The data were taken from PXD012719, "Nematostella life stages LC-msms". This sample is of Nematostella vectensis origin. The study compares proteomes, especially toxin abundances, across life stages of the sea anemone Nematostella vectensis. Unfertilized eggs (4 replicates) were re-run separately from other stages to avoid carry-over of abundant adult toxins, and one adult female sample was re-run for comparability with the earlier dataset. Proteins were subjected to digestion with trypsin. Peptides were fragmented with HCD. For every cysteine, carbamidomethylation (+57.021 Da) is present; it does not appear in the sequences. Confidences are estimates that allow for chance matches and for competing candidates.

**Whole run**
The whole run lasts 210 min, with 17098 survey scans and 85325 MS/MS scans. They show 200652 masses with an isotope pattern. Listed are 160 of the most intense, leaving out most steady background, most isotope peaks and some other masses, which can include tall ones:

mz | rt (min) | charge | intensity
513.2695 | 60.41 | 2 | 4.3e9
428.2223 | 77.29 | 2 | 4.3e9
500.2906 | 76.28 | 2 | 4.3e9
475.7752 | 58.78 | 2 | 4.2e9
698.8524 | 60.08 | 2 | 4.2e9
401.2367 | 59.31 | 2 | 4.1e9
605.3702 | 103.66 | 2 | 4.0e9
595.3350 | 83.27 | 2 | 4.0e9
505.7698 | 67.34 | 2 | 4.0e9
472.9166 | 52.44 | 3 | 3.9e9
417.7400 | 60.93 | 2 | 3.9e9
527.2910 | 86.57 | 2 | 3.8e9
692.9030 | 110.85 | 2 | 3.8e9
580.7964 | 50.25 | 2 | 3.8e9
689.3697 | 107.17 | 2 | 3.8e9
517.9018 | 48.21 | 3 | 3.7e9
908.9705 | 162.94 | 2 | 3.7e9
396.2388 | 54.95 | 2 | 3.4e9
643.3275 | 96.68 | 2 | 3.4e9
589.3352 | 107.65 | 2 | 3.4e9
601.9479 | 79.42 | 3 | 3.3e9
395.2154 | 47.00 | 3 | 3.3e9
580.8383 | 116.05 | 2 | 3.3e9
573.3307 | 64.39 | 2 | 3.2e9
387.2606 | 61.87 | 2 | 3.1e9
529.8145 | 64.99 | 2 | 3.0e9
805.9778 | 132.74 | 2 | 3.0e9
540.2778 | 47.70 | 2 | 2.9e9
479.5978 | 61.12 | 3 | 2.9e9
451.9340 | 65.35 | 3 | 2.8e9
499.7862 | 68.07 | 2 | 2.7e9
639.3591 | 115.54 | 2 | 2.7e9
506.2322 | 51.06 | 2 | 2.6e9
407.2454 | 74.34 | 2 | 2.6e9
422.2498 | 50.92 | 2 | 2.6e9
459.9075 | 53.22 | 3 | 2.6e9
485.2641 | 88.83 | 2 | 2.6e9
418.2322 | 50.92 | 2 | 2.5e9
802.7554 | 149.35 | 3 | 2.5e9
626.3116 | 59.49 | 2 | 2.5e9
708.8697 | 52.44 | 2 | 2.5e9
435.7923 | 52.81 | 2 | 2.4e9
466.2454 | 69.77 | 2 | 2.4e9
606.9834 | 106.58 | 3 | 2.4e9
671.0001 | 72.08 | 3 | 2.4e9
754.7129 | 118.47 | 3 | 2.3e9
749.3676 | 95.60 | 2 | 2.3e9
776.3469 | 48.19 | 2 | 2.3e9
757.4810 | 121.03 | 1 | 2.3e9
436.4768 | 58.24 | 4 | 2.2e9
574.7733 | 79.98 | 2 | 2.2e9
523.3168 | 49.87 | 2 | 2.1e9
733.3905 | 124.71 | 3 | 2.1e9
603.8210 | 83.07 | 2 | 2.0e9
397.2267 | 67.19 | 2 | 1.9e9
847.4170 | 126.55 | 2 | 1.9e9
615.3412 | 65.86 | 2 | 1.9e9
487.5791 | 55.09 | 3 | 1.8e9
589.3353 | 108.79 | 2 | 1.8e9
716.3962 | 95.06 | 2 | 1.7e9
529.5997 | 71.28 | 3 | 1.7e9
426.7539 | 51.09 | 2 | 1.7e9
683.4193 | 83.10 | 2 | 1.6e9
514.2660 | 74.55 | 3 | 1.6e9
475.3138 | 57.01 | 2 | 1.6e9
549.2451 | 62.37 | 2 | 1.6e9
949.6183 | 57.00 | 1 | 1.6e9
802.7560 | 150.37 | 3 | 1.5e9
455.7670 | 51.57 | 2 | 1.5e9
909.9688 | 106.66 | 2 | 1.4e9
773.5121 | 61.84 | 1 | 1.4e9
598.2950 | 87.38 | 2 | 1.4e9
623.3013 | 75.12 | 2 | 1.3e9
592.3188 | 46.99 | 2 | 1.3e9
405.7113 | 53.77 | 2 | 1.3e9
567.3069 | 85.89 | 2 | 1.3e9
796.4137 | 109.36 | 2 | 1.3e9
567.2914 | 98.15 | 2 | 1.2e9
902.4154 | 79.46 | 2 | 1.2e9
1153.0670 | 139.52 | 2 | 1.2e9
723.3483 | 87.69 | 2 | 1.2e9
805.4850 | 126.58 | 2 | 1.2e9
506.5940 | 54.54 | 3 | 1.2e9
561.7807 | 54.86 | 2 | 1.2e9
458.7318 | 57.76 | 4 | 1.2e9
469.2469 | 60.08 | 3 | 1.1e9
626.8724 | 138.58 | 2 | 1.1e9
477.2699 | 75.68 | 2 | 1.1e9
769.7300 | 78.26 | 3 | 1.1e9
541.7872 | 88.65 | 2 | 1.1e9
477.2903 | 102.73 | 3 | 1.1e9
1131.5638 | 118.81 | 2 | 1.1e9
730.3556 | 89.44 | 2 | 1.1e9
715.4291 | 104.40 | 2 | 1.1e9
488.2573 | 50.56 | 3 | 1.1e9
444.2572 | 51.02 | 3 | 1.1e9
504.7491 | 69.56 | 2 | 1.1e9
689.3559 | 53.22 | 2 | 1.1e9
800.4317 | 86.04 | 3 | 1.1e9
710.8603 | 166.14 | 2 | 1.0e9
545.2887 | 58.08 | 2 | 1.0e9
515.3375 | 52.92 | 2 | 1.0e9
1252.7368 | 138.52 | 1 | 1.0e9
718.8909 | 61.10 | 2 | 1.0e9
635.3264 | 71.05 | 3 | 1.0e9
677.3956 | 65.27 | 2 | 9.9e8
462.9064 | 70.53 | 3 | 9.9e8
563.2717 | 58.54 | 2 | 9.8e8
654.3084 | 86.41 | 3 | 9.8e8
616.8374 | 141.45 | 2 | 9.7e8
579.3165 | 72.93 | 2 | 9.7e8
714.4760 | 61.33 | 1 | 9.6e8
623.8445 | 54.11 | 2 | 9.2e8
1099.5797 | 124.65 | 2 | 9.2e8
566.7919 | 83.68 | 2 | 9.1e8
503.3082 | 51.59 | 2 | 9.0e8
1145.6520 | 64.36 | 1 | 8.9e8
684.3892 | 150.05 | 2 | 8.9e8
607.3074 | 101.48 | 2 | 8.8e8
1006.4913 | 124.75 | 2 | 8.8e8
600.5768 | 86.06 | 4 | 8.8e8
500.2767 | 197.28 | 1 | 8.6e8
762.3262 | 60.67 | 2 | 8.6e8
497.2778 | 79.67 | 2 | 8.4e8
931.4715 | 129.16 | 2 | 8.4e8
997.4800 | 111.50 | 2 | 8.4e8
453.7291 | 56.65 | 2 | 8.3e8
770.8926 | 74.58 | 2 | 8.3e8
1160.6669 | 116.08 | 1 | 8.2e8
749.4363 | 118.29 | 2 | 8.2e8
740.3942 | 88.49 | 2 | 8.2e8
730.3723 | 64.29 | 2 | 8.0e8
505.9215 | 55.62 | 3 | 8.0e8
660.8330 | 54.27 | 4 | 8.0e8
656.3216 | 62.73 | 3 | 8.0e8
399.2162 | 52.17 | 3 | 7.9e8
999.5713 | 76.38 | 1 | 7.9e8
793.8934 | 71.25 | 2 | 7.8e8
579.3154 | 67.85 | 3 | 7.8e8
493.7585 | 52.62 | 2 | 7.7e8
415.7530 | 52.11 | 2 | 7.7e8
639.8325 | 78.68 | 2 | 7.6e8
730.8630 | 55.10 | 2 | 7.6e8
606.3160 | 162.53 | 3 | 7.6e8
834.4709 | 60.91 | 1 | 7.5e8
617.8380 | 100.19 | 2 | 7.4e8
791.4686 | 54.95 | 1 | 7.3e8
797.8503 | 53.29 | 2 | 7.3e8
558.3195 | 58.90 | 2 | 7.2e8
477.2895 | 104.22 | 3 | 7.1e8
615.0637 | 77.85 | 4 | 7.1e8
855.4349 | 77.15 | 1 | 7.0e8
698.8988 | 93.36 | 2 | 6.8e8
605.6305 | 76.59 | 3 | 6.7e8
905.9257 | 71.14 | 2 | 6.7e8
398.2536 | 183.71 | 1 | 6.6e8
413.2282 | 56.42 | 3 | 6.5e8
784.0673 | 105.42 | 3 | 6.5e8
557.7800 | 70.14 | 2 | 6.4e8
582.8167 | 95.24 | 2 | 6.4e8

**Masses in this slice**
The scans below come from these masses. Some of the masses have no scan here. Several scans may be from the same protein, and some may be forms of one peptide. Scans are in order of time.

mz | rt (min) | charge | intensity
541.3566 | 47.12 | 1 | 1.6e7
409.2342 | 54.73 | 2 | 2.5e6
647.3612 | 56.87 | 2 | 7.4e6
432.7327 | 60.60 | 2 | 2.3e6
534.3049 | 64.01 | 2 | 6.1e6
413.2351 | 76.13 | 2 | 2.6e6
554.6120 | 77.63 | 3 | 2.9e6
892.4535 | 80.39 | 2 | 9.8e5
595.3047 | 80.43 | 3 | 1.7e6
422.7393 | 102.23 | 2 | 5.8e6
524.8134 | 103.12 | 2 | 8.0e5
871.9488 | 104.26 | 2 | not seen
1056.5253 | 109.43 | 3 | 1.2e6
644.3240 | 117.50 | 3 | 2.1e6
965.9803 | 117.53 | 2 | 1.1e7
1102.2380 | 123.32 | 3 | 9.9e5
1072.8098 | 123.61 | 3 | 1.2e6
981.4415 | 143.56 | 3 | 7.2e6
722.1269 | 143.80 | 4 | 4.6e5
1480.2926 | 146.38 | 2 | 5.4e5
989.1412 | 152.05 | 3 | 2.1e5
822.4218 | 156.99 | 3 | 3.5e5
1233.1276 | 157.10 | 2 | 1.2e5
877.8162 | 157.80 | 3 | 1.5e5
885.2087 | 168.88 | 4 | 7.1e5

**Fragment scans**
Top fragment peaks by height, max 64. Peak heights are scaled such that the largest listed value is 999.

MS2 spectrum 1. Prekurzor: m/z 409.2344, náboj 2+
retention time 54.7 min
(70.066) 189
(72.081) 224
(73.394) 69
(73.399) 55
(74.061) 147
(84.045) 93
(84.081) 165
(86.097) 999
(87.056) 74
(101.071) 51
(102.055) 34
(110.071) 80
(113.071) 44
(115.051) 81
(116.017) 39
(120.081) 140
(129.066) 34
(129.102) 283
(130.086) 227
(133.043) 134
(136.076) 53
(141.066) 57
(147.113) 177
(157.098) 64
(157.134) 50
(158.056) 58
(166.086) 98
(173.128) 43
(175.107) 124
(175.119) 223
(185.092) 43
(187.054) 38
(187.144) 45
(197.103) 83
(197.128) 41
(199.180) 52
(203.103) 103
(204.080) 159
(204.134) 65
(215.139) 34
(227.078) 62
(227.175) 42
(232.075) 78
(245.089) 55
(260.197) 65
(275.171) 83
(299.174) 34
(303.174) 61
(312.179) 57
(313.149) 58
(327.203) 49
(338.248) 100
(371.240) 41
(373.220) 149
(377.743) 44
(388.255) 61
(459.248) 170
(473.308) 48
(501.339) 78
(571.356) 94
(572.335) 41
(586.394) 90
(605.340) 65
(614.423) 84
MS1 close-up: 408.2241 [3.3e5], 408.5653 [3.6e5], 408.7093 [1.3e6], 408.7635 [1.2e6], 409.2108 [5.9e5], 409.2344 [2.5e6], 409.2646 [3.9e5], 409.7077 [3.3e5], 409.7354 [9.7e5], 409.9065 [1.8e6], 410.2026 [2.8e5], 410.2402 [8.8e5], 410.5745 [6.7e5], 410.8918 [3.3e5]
Explained peaks:
y1 +K 147.113
y2 +L 260.197
y4 +NV 473.308
y5 +I 586.394
b2 +CA 232.075
y1-H2O 129.102
y1-NH3 130.086
a1 133.043
a2 204.080
INV internal 327.203
imm(V) 72.081
imm(K-NH3) 84.081
imm(L/I) 86.097
imm(N) 87.056
Possible sequences:
1. CAINVLK (confidence 0.90)
Protein: DNA helicase (NEMVEDRAFT_v1g238226, A7RH48)
Probable second peptide in the scan: TTIILAGK [z=2] - b2 203.103, y2 204.134, y3 275.171, y4 388.255, y5 501.339, y6 614.423

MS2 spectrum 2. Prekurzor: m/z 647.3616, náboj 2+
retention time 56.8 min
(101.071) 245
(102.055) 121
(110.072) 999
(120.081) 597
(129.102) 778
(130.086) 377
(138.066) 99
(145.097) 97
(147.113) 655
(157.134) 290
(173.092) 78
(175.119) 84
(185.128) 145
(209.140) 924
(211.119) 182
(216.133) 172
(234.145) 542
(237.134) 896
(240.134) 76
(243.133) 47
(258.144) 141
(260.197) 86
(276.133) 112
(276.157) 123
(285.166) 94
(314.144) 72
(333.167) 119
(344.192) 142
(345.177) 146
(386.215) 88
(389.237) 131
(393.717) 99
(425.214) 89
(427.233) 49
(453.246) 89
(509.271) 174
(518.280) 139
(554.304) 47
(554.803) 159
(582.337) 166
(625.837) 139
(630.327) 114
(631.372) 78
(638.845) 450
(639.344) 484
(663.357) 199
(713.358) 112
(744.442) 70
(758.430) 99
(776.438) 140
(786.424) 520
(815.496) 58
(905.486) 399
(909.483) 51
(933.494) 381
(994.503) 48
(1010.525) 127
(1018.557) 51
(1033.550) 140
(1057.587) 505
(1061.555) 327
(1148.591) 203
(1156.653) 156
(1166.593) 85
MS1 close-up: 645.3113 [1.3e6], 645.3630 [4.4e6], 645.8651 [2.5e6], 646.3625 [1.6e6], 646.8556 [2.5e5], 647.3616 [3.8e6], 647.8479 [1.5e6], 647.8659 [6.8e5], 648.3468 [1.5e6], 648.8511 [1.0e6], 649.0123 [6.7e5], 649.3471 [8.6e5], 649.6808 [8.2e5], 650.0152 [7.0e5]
Explained peaks:
y1 +K 147.113
y2 +E 276.157
y3 +L 389.237
y4 +E 518.280
y5 +I 631.372
y6 +L 744.442
y7 +A 815.496
y9 +NQ 1057.587
y10 +V 1156.653
b2 +HV 237.134
b6 663.357
b7 +I 776.438
b8 +E 905.486
b8++ 453.246
b9 +L 1018.557
y1-H2O 129.102
y1-NH3 130.086
y2-H2O 258.144
b3-H2O 333.167
b7-H2O 758.430
a2 209.140
precursor-NH3++ 638.845
AL-CO internal 157.134
AL internal 185.128
IE internal 243.133
NQA internal 314.144
NQAL internal 427.233
imm(Q) 101.071
imm(E) 102.055
imm(H) 110.072
precursor-NH3++ isotope 639.344
Possible sequences:
1. HVNQALIELEK (confidence 0.99)
Protein: Ferritin (NEMVEDRAFT_v1g191126, A7SLM6)

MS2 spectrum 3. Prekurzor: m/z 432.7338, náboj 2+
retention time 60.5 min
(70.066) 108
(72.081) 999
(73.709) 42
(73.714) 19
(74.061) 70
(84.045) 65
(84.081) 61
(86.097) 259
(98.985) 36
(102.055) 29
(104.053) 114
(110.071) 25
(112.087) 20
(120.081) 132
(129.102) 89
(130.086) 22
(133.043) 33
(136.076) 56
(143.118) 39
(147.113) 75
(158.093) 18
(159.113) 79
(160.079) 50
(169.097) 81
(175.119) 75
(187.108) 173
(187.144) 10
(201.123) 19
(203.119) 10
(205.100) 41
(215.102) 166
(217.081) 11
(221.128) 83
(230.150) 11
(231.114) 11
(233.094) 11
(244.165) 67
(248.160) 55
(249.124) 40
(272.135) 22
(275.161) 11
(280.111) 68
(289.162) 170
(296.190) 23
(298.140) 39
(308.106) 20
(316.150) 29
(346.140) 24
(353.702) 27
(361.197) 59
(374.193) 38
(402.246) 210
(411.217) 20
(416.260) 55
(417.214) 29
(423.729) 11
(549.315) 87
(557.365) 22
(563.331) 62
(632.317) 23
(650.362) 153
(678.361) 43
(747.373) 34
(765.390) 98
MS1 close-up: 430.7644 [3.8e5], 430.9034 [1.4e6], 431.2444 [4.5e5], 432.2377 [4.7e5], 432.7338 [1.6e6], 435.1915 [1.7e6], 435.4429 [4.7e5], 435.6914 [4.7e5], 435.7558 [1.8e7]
Explained peaks:
y1 +R 175.119
y4 +GLA 416.260
y5 +F 563.331
y6 +D 678.361
y7 +S 765.390
b2 +VS 187.108
y1-NH3 158.093
y7-H2O 747.373
y7-H2O++ 374.193
b2-H2O 169.097
a2 159.113
precursor-H2O++ 423.729
imm(V) 72.081
imm(L/I) 86.097
imm(R-NH3) 112.087
imm(F) 120.081
Possible sequences:
1. VSDFGLAR (confidence 0.99)
Protein: Protein kinase domain-containing protein (NEMVEDRAFT_v1g94990, A7RVU0)

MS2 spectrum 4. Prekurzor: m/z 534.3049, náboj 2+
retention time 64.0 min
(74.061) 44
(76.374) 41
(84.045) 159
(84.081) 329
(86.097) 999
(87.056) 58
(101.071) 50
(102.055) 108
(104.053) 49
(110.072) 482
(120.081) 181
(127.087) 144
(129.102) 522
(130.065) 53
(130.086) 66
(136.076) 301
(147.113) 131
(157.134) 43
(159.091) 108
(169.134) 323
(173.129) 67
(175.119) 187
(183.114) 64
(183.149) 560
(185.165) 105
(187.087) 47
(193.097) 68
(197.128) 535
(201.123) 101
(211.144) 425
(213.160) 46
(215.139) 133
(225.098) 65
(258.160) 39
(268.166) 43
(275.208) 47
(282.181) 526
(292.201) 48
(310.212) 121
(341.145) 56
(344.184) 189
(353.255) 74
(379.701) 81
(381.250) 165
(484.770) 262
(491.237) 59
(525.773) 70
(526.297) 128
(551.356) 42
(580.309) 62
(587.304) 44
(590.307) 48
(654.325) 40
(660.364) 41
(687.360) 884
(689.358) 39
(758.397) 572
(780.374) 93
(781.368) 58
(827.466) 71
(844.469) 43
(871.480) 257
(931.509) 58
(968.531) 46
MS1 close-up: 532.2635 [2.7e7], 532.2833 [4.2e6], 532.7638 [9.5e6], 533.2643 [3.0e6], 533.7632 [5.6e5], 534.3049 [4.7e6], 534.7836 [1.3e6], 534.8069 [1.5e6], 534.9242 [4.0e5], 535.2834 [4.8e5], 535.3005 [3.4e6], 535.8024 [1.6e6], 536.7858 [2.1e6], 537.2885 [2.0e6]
Explained peaks:
y1 +R 175.119
y4 +ANM 491.237
y5 +V 590.307
y6 +P 687.360
y6++ 344.184
y7 +A 758.397
y7++ 379.701
y8 +I 871.480
y9 +P 968.531
y9++ 484.770
b2 +VP 197.128
b3 +I 310.212
b4 +A 381.250
b3-H2O 292.201
a2 169.134
a4 353.255
PI-CO internal 183.149
PI internal 211.144
APV internal 268.166
PIA internal 282.181
imm(L/I) 86.097
imm(N) 87.056
imm(M) 104.053
Possible sequences:
1. VPIAPVANMR (confidence 0.99)
Protein: Class II aldolase/adducin N-terminal domain-containing protein (NEMVEDRAFT_v1g204900, A7S0I0)

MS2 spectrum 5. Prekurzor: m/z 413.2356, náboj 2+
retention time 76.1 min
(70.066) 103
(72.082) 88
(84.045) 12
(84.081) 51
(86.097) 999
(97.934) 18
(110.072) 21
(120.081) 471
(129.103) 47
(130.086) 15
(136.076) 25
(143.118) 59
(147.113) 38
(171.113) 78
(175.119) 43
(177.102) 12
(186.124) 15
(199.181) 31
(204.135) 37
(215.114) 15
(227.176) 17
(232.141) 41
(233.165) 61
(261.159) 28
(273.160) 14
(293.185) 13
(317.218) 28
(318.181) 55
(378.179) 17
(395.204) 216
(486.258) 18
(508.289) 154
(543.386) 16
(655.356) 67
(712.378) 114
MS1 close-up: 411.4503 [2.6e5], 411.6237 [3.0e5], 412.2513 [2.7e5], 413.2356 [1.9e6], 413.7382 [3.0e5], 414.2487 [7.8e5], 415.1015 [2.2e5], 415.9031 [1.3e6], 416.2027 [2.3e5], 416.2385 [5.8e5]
Explained peaks:
y1 +R 175.119
y2 +G 232.141
y3 +Y 395.204
y4 +L 508.289
y5 +F 655.356
y6 +G 712.378
b2 +LG 171.113
b3 +F 318.181
y2-NH3 215.114
y3-NH3 378.179
a2 143.118
FL-CO internal 233.165
FL internal 261.159
imm(L/I) 86.097
imm(F) 120.081
imm(Y) 136.076
Possible sequences:
1. LGFLYGR (confidence 0.99)
Protein: Nuclear protein localization protein 4 homolog (NEMVEDRAFT_v1g176363, A7T2C7)

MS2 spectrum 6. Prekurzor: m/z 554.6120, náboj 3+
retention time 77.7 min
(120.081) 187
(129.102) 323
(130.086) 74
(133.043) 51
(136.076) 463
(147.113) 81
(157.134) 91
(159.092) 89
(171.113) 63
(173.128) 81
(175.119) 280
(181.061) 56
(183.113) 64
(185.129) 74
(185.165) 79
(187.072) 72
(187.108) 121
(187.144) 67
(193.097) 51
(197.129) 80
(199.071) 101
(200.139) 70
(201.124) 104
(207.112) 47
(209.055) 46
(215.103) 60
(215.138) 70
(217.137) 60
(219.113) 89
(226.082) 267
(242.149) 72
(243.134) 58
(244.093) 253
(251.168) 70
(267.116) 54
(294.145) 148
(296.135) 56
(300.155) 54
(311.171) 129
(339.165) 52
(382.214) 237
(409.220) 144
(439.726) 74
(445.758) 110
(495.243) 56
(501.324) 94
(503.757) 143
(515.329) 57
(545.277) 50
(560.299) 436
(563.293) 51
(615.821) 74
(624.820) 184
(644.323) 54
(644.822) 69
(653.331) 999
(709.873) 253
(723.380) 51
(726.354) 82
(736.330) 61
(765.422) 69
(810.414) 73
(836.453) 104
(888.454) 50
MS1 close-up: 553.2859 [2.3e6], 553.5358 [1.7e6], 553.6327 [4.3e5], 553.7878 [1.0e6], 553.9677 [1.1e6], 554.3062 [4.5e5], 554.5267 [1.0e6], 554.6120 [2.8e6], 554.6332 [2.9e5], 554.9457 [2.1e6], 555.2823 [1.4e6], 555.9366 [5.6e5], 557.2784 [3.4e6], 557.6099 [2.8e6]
Explained peaks:
y1 +R 175.119
y4 +AVR 501.324
y4++ 251.168
y6++ +FD 382.214
y7++ +D 439.726
y8++ +Q 503.757
y9++ +L 560.299
y10++ +E 624.820
y11++ +G 653.331
y12++ +I 709.873
b2 +EN 244.093
y8-NH3++ 495.243
y10-H2O++ 615.821
y11-H2O++ 644.323
y11-NH3++ 644.822
b2-H2O 226.082
b3-H2O 339.165
IG internal 171.113
GE internal 187.072
EL-CO internal 215.138
LQ internal 242.149
EL internal 243.134
IGE internal 300.155
imm(F) 120.081
Possible sequences:
1. ENIGELQDFDAVRR (confidence 0.99)
Protein: Nuclear protein localization protein 4 homolog (NEMVEDRAFT_v1g176363, A7T2C7)

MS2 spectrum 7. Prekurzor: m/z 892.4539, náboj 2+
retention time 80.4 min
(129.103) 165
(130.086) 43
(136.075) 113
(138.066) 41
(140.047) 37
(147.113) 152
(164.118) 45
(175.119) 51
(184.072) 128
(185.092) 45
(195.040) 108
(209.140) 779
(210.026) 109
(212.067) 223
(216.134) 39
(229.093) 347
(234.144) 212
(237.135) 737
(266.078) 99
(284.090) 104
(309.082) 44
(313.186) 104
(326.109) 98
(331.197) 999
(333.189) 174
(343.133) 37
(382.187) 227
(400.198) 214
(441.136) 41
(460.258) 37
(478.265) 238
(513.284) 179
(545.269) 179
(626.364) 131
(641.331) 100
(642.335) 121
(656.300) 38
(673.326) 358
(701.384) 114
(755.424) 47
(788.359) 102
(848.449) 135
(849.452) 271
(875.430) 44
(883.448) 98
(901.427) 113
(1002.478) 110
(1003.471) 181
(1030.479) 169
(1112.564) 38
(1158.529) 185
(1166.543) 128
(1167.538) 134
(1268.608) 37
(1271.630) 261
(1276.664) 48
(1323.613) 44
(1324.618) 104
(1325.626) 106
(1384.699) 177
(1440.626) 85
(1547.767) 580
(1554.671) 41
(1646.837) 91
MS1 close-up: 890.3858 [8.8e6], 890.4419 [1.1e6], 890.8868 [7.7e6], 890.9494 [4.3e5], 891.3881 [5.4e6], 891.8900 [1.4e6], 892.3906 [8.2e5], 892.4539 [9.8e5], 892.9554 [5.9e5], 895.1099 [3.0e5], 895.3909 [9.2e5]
Explained peaks:
y1 +R 175.119
y3 +AS 333.189
y5 +PD 545.269
y6 +Q 673.326
y7 +D 788.359
y8 +L 901.427
y9 +E 1030.479
y10 +Q 1158.529
y11 +L 1271.630
y12 +I 1384.699
y13 +Y 1547.767
y14 +V 1646.837
b2 +HV 237.135
b3 +Y 400.198
b4 +I 513.284
b5 +L 626.364
y6-NH3 656.300
b3-H2O 382.187
a2 209.140
precursor-H2O++ 883.448
imm(Y) 136.075
Possible sequences:
1. HVYILQELDQPDASR (confidence 0.99)
Protein: DNA helicase (NEMVEDRAFT_v1g238226, A7RH48)

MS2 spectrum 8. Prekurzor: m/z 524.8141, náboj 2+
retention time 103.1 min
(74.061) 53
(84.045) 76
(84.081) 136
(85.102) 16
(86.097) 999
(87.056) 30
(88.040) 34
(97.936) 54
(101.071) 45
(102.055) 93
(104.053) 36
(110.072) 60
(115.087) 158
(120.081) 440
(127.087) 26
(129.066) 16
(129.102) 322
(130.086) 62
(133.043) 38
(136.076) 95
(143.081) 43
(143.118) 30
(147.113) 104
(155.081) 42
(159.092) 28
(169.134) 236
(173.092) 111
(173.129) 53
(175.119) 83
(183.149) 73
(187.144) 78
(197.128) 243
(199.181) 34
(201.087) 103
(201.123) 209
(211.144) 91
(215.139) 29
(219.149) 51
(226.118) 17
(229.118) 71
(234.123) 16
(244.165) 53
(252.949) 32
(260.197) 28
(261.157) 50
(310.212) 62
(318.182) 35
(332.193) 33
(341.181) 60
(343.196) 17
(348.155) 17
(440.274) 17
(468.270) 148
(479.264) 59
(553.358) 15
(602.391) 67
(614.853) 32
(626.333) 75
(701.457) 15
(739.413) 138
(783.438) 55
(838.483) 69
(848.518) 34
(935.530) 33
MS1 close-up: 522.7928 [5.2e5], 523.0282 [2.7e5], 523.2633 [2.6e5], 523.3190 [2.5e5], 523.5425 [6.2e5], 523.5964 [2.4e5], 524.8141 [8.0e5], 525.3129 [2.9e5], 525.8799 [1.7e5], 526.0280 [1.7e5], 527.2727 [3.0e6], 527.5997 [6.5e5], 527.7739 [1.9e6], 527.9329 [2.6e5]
Explained peaks:
y1 +K 147.113
y2 +N 261.157
y3 +A 332.193
y4 +F 479.264
y5 +F 626.333
y6 +L 739.413
y7 +V 838.483
y8 +P 935.530
y8++ 468.270
b2 +IP 211.144
b3 +V 310.212
y1-H2O 129.102
y1-NH3 130.086
a2 183.149
PV-CO internal 169.134
PV internal 197.128
imm(K-NH3) 84.081
imm(L/I) 86.097
imm(N) 87.056
imm(F) 120.081
Possible sequences:
1. IPVLFFANK (confidence 0.99)
Protein: ADP-ribosylation factor-like protein 6 (NEMVEDRAFT_v1g216064, A7SR08)

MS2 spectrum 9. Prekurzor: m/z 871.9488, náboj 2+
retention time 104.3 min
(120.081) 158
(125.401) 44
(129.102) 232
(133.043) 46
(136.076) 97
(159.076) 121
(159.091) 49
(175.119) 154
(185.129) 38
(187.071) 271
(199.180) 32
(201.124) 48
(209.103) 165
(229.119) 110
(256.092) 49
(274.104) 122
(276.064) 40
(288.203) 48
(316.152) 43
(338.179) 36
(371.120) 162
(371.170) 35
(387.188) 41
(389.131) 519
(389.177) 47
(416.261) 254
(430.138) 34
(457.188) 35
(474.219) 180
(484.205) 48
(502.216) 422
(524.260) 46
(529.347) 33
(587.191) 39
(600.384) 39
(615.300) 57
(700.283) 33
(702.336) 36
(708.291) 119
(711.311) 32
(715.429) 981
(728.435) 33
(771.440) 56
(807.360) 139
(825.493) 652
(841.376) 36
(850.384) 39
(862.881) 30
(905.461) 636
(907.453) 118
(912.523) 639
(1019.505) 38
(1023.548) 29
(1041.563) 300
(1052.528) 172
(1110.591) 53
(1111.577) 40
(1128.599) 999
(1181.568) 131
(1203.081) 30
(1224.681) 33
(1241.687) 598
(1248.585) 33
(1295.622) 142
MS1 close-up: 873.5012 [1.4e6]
Explained peaks:
y1 +R 175.119
y2 +L 288.203
y3 +Q 416.261
y4 +I 529.347
y5 +A 600.384
y6 +Q 728.435
y7 +P 825.493
y8 +S 912.523
y9 +E 1041.563
y10 +S 1128.599
y11 +L 1241.687
b2 +DA 187.071
b3 +S 274.104
b4 +D 389.131
b5 +I 502.216
b6 +L 615.300
b7 +S 702.336
y9-H2O 1023.548
y10-H2O 1110.591
y10-NH3 1111.577
b3-H2O 256.092
b4-H2O 371.120
b5-H2O 484.205
a2 159.076
a5 474.219
AI internal 185.129
LS internal 201.124
DI internal 229.119
SDI internal 316.152
ASDI internal 387.188
Possible sequences:
1. DASDILSESPQAIQLR (confidence 0.99)
Protein: Band 7 domain-containing protein (NEMVEDRAFT_v1g98301, A7RZ13)

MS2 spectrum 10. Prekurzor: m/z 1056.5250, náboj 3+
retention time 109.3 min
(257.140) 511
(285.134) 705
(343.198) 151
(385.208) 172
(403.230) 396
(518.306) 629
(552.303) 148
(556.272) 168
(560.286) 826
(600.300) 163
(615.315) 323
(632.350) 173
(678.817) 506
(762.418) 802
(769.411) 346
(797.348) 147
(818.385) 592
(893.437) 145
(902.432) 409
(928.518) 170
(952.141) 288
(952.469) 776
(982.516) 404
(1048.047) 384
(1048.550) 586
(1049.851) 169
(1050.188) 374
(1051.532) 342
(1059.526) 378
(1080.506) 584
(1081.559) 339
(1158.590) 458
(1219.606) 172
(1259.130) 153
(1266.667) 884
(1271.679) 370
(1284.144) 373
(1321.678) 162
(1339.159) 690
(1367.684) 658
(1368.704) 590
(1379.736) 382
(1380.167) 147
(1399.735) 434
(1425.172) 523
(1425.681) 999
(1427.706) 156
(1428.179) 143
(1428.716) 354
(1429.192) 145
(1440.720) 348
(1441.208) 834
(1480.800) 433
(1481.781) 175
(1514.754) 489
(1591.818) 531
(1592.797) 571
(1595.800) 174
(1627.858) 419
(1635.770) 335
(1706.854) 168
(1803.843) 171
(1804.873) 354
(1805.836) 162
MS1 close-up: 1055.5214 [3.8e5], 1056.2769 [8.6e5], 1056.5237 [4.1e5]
Explained peaks:
y3 +VER 403.230
y5 +PD 615.315
y8 +LTV 928.518
y22++ 1219.606
y23++ +E 1284.144
y26++ +NSL 1441.208
y27++ +F 1514.754
b2 +HF 285.134
b12 1367.684
a2 257.140
precursor-H2O+++ 1049.851
precursor-NH3+++ 1050.188
EALA internal 385.208
Possible sequences:
1. HFNSLEALALDRDAPEEVN[Deamidated]DLTVPDVER with an M+2 precursor (confidence 0.20)
2. HFNSLEALALDRDAPEEVNDLTVPDVER with an M+3 precursor (confidence 0.15)
3. none of these (confidence 0.65)
The extra dalton could be deamidation or an isotope peak.
Protein: DNA helicase (NEMVEDRAFT_v1g238226, A7RH48), if the peptide is right

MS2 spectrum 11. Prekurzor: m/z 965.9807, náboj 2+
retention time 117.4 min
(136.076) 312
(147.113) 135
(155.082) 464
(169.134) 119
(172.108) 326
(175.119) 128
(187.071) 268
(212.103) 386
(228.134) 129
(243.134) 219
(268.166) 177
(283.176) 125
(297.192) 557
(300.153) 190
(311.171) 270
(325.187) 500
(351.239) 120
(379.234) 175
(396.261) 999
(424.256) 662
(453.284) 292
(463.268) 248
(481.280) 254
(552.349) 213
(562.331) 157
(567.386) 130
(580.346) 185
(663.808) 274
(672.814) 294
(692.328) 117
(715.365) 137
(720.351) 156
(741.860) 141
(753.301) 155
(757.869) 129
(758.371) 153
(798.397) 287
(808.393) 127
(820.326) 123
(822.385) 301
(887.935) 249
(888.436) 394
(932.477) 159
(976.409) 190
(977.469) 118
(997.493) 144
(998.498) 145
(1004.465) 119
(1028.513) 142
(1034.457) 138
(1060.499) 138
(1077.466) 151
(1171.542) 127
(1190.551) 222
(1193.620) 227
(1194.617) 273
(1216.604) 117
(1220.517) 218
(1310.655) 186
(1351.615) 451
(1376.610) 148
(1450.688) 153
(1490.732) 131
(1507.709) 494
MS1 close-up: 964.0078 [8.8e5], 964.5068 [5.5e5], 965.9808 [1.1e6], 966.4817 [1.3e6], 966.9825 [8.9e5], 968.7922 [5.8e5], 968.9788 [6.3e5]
Explained peaks:
y7 798.397
y9 +FD 1060.499
y11 +YQ 1351.615
y12 +V 1450.688
y13 +G 1507.709
y16++ +PGL 887.935
b4 311.171
b5 +L 424.256
b6 +G 481.280
b7 +V 580.346
y2-H2O 243.134
y3-H2O 300.153
b6-H2O 463.268
b7-H2O 562.331
b14-H2O++ 741.860
a4 283.176
a5 396.261
a6 453.284
a7 552.349
GPG internal 212.103
GLG internal 228.134
PGL internal 268.166
GPGL internal 325.187
imm(Y) 136.076
y16++ isotope 888.436
Possible sequences:
1. VGPGLGVYQFDHETLGEL (confidence 0.90)
Protein: Ferritin (NEMVEDRAFT_v1g191126, A7SLM6)

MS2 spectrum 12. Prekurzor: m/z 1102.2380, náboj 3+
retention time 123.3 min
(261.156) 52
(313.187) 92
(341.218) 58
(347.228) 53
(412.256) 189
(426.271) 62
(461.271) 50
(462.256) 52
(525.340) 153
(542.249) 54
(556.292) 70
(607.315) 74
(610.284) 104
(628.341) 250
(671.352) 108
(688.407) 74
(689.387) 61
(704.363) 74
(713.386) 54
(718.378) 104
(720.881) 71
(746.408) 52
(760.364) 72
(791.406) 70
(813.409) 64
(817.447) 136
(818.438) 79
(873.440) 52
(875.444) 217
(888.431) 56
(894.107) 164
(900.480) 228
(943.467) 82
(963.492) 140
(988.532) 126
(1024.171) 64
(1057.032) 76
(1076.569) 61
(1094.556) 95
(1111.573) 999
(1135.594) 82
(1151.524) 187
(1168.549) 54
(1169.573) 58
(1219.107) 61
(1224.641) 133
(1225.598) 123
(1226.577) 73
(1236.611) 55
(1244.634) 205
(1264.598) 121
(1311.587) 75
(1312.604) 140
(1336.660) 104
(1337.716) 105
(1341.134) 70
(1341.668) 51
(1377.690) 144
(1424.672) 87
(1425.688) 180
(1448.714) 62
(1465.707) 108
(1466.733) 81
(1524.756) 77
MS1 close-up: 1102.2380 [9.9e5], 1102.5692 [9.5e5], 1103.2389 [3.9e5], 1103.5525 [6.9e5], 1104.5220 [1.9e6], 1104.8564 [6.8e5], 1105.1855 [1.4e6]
Explained peaks:
y2 +NK 261.156
y4 +TV 461.271
y6 +LD 689.387
y8 +PN 900.480
y10 +PN 1111.573
y10++ 556.292
y23++ 1244.634
b4 341.218
b5 +A 412.256
b6 +I 525.340
b7 +Y 688.407
b8 +E 817.447
y10-NH3 1094.556
PDSLE internal 542.249
PPQEGT internal 610.284
Possible sequences:
1. AVVAAIYEPPQEGTPDSLELLPNPNLDTVNK (confidence 0.90)
Protein: Nuclear protein localization protein 4 homolog (NEMVEDRAFT_v1g176363, A7T2C7)

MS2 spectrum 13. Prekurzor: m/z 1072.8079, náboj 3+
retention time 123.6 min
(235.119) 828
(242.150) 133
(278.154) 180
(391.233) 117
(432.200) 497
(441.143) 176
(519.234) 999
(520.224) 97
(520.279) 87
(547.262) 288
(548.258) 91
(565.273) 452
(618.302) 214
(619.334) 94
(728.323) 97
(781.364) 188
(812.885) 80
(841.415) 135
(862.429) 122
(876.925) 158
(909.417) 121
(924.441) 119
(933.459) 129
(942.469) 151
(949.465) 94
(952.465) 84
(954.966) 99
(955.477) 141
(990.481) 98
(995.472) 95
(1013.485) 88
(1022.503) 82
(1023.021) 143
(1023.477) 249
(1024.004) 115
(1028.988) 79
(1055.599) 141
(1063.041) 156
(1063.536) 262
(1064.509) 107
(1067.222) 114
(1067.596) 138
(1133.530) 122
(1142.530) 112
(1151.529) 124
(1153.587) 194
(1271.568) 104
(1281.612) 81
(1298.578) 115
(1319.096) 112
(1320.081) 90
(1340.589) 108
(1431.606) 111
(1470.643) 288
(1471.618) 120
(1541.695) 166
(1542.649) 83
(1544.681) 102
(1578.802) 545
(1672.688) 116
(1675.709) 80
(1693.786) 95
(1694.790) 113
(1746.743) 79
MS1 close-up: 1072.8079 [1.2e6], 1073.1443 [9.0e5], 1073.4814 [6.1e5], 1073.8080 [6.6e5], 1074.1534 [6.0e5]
Explained peaks:
y3 +PCR 432.200
y4 +S 519.234
y5 +V 618.302
y6 +Y 781.364
y7 +Q 909.417
y8 +N 1023.477
y9 +Q 1151.529
y10 +F 1298.578
y12 +GD 1470.643
y13 +A 1541.695
y14 +M 1672.688
b6 728.323
b7 +L 841.415
b8 +T 942.469
b9 +A 1013.485
b10 +E 1142.530
b11 +E 1271.568
b12 +C 1431.606
b13 +I 1544.681
b14 +M 1675.709
b15 +A 1746.743
y9-H2O 1133.530
y26-NH3++ 1542.649
b8-H2O 924.441
b9-H2O 995.472
b23-H2O++ 1340.589
Possible sequences:
1. DINTHFLTAEECIMAGDFQNQYVSPCR (confidence 0.99)
Protein: Nuclear protein localization protein 4 homolog (NEMVEDRAFT_v1g176363, A7T2C7)

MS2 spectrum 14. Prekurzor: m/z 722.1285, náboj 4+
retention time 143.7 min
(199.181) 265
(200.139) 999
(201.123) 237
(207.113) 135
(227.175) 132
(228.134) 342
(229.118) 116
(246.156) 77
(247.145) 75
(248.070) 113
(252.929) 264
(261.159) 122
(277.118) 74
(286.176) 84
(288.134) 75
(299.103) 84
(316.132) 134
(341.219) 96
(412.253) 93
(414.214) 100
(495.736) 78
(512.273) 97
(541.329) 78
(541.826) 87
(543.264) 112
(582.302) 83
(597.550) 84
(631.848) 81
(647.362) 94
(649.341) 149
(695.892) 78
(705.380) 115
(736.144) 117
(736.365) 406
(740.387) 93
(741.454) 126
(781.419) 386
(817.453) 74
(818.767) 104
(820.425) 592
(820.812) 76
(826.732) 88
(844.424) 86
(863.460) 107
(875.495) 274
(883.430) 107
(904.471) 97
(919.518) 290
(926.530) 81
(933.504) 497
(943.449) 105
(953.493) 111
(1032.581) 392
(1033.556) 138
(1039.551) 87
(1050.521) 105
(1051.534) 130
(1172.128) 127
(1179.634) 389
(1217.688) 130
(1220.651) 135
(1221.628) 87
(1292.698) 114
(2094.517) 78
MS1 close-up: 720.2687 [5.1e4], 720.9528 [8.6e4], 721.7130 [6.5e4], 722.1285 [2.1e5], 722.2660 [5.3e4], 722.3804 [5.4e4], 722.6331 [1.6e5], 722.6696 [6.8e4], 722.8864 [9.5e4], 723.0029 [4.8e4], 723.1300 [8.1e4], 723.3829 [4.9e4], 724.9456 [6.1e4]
Explained peaks:
y6 705.380
y7 +D 820.425
y8 +I 933.504
y9 +V 1032.581
y10 +F 1179.634
y11 +I 1292.698
y20+++ 781.419
b2 +NL 228.134
b3 +W 414.214
b4 +E 543.264
b14-H2O++ 844.424
a2 200.139
Possible sequences:
1. NLWEPYYKDAQAIIFVIDSSDKLR with an M+1 precursor (confidence 0.90)
Protein: ADP-ribosylation factor-like protein 6 (NEMVEDRAFT_v1g216064, A7SR08)

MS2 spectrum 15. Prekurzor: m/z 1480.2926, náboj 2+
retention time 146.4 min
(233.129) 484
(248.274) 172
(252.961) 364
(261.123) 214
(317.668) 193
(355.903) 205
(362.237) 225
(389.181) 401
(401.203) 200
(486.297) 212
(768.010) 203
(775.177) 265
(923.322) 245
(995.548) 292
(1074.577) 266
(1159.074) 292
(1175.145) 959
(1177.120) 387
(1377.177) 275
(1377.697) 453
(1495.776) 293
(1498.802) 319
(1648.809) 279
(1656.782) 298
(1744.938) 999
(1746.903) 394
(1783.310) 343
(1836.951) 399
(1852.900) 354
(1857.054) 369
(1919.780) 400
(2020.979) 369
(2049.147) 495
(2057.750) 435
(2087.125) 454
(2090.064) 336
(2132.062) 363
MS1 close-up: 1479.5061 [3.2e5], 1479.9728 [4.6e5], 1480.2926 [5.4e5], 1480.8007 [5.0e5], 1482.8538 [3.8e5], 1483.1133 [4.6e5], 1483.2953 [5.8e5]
Explained peaks: none
Possible sequences: no peptide assigned

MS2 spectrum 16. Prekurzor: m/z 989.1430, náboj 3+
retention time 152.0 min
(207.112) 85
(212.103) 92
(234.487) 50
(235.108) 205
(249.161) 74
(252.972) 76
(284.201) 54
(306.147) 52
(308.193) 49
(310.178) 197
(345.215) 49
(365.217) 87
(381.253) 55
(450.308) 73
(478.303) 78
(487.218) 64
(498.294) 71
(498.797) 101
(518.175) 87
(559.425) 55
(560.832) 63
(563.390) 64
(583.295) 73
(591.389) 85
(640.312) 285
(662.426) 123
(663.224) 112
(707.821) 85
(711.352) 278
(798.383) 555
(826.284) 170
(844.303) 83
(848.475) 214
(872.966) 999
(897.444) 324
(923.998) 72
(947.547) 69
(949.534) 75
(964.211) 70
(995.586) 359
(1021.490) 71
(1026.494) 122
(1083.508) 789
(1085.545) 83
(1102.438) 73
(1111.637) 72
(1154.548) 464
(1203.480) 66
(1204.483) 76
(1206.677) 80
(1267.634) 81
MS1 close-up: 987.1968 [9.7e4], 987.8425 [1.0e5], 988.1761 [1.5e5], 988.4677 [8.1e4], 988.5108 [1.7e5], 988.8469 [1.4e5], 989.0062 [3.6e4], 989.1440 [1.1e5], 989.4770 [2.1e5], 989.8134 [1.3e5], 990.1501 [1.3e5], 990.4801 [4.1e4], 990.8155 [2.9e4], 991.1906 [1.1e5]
Explained peaks:
y2 +YK 310.178
y4 +CL 583.295
y5 +G 640.312
y6 +A 711.352
y7 +S 798.383
y8 +V 897.444
y9 +E 1026.494
y10 +G 1083.508
y11 +A 1154.548
y12 +L 1267.634
y17++ 872.966
b5 518.175
b7 +YY 844.303
b6-H2O 663.224
b7-H2O 826.284
b9-H2O 1102.438
b10-H2O 1203.480
PPLG internal 365.217
PLGL internal 381.253
PPLGL internal 478.303
PPLGLL internal 591.389
b10-H2O isotope 1204.483
Possible sequences:
1. ATDDDYYYLTPPLGLLAGEVSAGCLYK (confidence 0.99)
Protein: Class II aldolase/adducin N-terminal domain-containing protein (NEMVEDRAFT_v1g204900, A7S0I0)

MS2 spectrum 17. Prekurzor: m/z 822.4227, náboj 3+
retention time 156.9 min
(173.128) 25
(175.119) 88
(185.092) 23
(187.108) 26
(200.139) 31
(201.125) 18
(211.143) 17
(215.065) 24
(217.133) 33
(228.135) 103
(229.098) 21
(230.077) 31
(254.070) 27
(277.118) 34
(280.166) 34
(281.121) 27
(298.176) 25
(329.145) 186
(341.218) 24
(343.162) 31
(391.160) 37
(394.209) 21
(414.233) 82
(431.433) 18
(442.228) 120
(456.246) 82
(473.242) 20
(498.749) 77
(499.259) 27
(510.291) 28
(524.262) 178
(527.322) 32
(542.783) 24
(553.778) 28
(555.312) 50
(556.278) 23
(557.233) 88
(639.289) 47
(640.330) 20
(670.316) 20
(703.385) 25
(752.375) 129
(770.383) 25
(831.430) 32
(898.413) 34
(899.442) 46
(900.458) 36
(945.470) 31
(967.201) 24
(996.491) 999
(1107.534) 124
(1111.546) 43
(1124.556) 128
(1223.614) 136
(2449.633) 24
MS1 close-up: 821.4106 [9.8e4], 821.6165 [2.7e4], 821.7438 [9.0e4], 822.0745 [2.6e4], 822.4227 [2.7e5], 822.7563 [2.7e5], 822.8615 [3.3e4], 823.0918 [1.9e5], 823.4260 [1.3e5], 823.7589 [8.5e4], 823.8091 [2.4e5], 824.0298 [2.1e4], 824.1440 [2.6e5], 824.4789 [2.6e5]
Explained peaks:
y1 +R 175.119
y3 +YW 524.262
y4 +D 639.289
y5 +L 752.375
y6 +F 899.442
y7 +P 996.491
y7++ 498.749
y8 +Q 1124.556
y9 +V 1223.614
b3 +VDN 329.145
b4 +I 442.228
b5 +L 555.312
b7 +FE 831.430
b8 +N 945.470
y8-NH3 1107.534
y8-H2O++ 553.778
b10-H2O 1111.546
a2 187.108
a4 414.233
a5 527.322
SI-CO internal 173.128
PS internal 185.092
NI-CO internal 200.139
SI internal 201.125
NI internal 228.135
DN internal 230.077
FE internal 277.118
PSI-H2O internal 280.166
PSI internal 298.176
NIL internal 341.218
DNI internal 343.162
FEN internal 391.160
DNIL internal 456.246
PFLD internal 473.242
Possible sequences:
1. VDNILFENPSIVQPFLDYWR (confidence 0.99)
Protein: Nuclear protein localization protein 4 homolog (NEMVEDRAFT_v1g176363, A7T2C7)

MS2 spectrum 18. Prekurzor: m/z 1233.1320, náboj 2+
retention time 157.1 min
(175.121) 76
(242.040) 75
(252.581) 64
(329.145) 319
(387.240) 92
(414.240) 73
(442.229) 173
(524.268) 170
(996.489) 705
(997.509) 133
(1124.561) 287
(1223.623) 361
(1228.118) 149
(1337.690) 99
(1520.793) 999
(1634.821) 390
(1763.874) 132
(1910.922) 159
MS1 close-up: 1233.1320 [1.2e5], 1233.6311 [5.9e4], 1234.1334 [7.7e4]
The same neutral mass as scan 17, in a different charge state and at about the same time. The peaks in common include scan 17's b3, b4, y1, y3, y7, y8 and y9.
Explained peaks:
y1 +R 175.121
y3 +YW 524.268
y7 996.489
y8 +Q 1124.561
y9 +V 1223.623
y12 +PSI 1520.793
y13 +N 1634.821
y14 +E 1763.874
y15 +F 1910.922
b3 +VDN 329.145
b4 +I 442.229
Possible sequences:
1. VDNILFENPSIVQPFLDYWR (confidence 0.99)
Protein: Nuclear protein localization protein 4 homolog (NEMVEDRAFT_v1g176363, A7T2C7)

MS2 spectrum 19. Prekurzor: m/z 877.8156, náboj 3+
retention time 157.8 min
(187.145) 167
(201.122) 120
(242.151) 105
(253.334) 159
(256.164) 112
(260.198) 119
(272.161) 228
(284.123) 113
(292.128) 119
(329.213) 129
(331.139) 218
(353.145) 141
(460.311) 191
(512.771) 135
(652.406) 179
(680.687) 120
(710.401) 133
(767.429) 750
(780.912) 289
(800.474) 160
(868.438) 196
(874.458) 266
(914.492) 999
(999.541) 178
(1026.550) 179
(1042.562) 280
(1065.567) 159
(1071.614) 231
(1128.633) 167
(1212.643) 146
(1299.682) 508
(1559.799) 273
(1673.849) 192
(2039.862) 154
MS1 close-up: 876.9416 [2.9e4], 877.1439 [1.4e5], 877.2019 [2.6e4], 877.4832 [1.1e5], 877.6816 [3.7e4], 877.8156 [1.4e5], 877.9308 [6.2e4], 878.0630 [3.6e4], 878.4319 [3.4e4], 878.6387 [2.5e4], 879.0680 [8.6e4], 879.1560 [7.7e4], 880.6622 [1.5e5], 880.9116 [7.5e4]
Explained peaks:
y2 +LK 260.198
y3++ +L 187.145
y4 +S 460.311
y6 +SY 710.401
y7 +G 767.429
y8 +F 914.492
y9 +Q 1042.562
y11 +GL 1212.643
y12 +S 1299.682
y14 +PY 1559.799
b3 +GLT 272.161
y9-H2O++ 512.771
SL internal 201.122
LQ internal 242.151
FGS internal 292.128
Possible sequences:
1. GLTPSLLQIFPYSGLQFGSYSLLK with an M+2 precursor (confidence 0.85)
2. none of these (confidence 0.15)
Protein: Mitochondrial thiamine pyrophosphate carrier (NEMVEDRAFT_v1g195684, A7T3S4)

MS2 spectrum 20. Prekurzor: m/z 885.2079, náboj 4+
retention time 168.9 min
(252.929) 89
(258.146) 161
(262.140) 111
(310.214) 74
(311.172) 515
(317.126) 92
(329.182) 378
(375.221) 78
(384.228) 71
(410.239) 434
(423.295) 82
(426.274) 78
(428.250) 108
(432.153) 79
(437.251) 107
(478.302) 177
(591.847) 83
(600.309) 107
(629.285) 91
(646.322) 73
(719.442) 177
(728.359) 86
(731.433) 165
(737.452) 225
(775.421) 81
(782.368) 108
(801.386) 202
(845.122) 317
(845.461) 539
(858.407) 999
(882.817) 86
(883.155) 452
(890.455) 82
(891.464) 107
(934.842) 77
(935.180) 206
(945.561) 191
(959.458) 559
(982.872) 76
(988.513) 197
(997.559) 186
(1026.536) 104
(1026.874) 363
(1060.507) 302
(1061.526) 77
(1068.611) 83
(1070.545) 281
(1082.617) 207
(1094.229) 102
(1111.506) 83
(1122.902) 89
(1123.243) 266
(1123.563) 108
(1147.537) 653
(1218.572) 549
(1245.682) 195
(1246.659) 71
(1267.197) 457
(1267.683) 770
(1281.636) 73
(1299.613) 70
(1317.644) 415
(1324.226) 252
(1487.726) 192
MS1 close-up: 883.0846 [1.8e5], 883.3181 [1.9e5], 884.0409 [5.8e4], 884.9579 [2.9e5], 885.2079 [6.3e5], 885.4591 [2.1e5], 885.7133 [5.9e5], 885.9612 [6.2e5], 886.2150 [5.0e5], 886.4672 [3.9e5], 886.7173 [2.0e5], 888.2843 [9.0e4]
Explained peaks:
y2 +DK 262.140
y3 +L 375.221
y7 731.433
y9 +TL 945.561
y10 +H 1082.617
y11 +Y 1245.682
y24++ 1267.197
y24+++ 845.122
y25+++ +L 882.817
y27+++ +GV 934.842
y29+++ +DC 1026.536
y32+++ +SAM 1122.902
b3 +AVS 258.146
b4 +A 329.182
b4-H2O 311.172
VLP internal 310.214
CGV internal 317.126
VLPI internal 423.295
DCGV internal 432.153
y24+++ isotope 845.461
y25+++ isotope 883.155
y27+++ isotope 935.180
y29+++ isotope 1026.874
y32+++ isotope 1123.243
Possible sequences:
1. AVSAMDCGVLPISHEAAAIGEIVYHTLGSIVLDK with an M+1 precursor (confidence 0.90)
Protein: Class II aldolase/adducin N-terminal domain-containing protein (NEMVEDRAFT_v1g204900, A7S0I0)

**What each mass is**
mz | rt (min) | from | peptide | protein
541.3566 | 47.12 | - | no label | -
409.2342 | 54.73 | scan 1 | CAINVLK | DNA helicase (A7RH48)
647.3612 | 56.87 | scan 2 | HVNQALIELEK | Ferritin (A7SLM6)
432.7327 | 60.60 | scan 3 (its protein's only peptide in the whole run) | VSDFGLAR | Protein kinase domain-containing protein (A7RVU0) (rests on one peptide)
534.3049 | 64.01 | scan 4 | VPIAPVANMR | Class II aldolase/adducin N-terminal domain-containing protein (A7S0I0)
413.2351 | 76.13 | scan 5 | LGFLYGR | Nuclear protein localization protein 4 homolog (A7T2C7)
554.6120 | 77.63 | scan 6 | ENIGELQDFDAVRR | Nuclear protein localization protein 4 homolog (A7T2C7)
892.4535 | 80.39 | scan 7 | HVYILQELDQPDASR | DNA helicase (A7RH48)
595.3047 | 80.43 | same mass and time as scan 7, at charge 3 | HVYILQELDQPDASR | DNA helicase (A7RH48)
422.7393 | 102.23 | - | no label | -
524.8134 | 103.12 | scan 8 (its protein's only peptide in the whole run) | IPVLFFANK | ADP-ribosylation factor-like protein 6 (A7SR08) (rests on one peptide)
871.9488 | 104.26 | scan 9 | DASDILSESPQAIQLR | Band 7 domain-containing protein (A7RZ13)
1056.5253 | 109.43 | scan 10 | HFNSLEALALDRDAPEEVN[Deamidated]DLTVPDVER with an M+2 precursor (only a guess) | DNA helicase (A7RH48), if the peptide is right
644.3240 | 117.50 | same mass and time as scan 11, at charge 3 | VGPGLGVYQFDHETLGEL | Ferritin (A7SLM6)
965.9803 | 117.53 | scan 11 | VGPGLGVYQFDHETLGEL | Ferritin (A7SLM6)
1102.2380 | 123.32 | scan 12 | AVVAAIYEPPQEGTPDSLELLPNPNLDTVNK | Nuclear protein localization protein 4 homolog (A7T2C7)
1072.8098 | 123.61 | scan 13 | DINTHFLTAEECIMAGDFQNQYVSPCR | Nuclear protein localization protein 4 homolog (A7T2C7)
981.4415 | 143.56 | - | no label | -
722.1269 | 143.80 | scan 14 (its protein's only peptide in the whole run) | NLWEPYYKDAQAIIFVIDSSDKLR with an M+1 precursor | ADP-ribosylation factor-like protein 6 (A7SR08) (rests on one peptide)
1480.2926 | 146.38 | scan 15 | no label | -
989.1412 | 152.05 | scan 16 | ATDDDYYYLTPPLGLLAGEVSAGCLYK | Class II aldolase/adducin N-terminal domain-containing protein (A7S0I0)
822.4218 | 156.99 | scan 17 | VDNILFENPSIVQPFLDYWR | Nuclear protein localization protein 4 homolog (A7T2C7)
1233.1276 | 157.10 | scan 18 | VDNILFENPSIVQPFLDYWR | Nuclear protein localization protein 4 homolog (A7T2C7)
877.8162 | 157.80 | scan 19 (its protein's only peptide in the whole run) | GLTPSLLQIFPYSGLQFGSYSLLK with an M+2 precursor | Mitochondrial thiamine pyrophosphate carrier (A7T3S4) (rests on one peptide)
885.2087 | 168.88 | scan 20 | AVSAMDCGVLPISHEAAAIGEIVYHTLGSIVLDK with an M+1 precursor | Class II aldolase/adducin N-terminal domain-containing protein (A7S0I0)

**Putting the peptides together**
- Scans 1 and 7: 2 peptides of DNA helicase (NEMVEDRAFT_v1g238226, A7RH48). These scans cover residues 63-69 and 98-112 of its 607 residues. Scan 10 may belong here too.
- Scans 2 and 11: 2 peptides of Ferritin (NEMVEDRAFT_v1g191126, A7SLM6). These scans cover residues 105-115 and 154-171 of its 171 residues.
- Scans 4, 16 and 20: 3 peptides of Class II aldolase/adducin N-terminal domain-containing protein (NEMVEDRAFT_v1g204900, A7S0I0). These scans cover residues 206-215, 259-285 and 333-366 of its 531 residues.
- Scans 5, 6, 12, 13, 17 and 18: 5 peptides of Nuclear protein localization protein 4 homolog (NEMVEDRAFT_v1g176363, A7T2C7). These scans cover residues 219-238, 245-251, 264-294, 326-352 and 477-490 of its 614 residues.
- Scans 8 and 14: 2 peptides of ADP-ribosylation factor-like protein 6 (NEMVEDRAFT_v1g216064, A7SR08). These scans cover residues 78-101 and 123-131 of its 184 residues.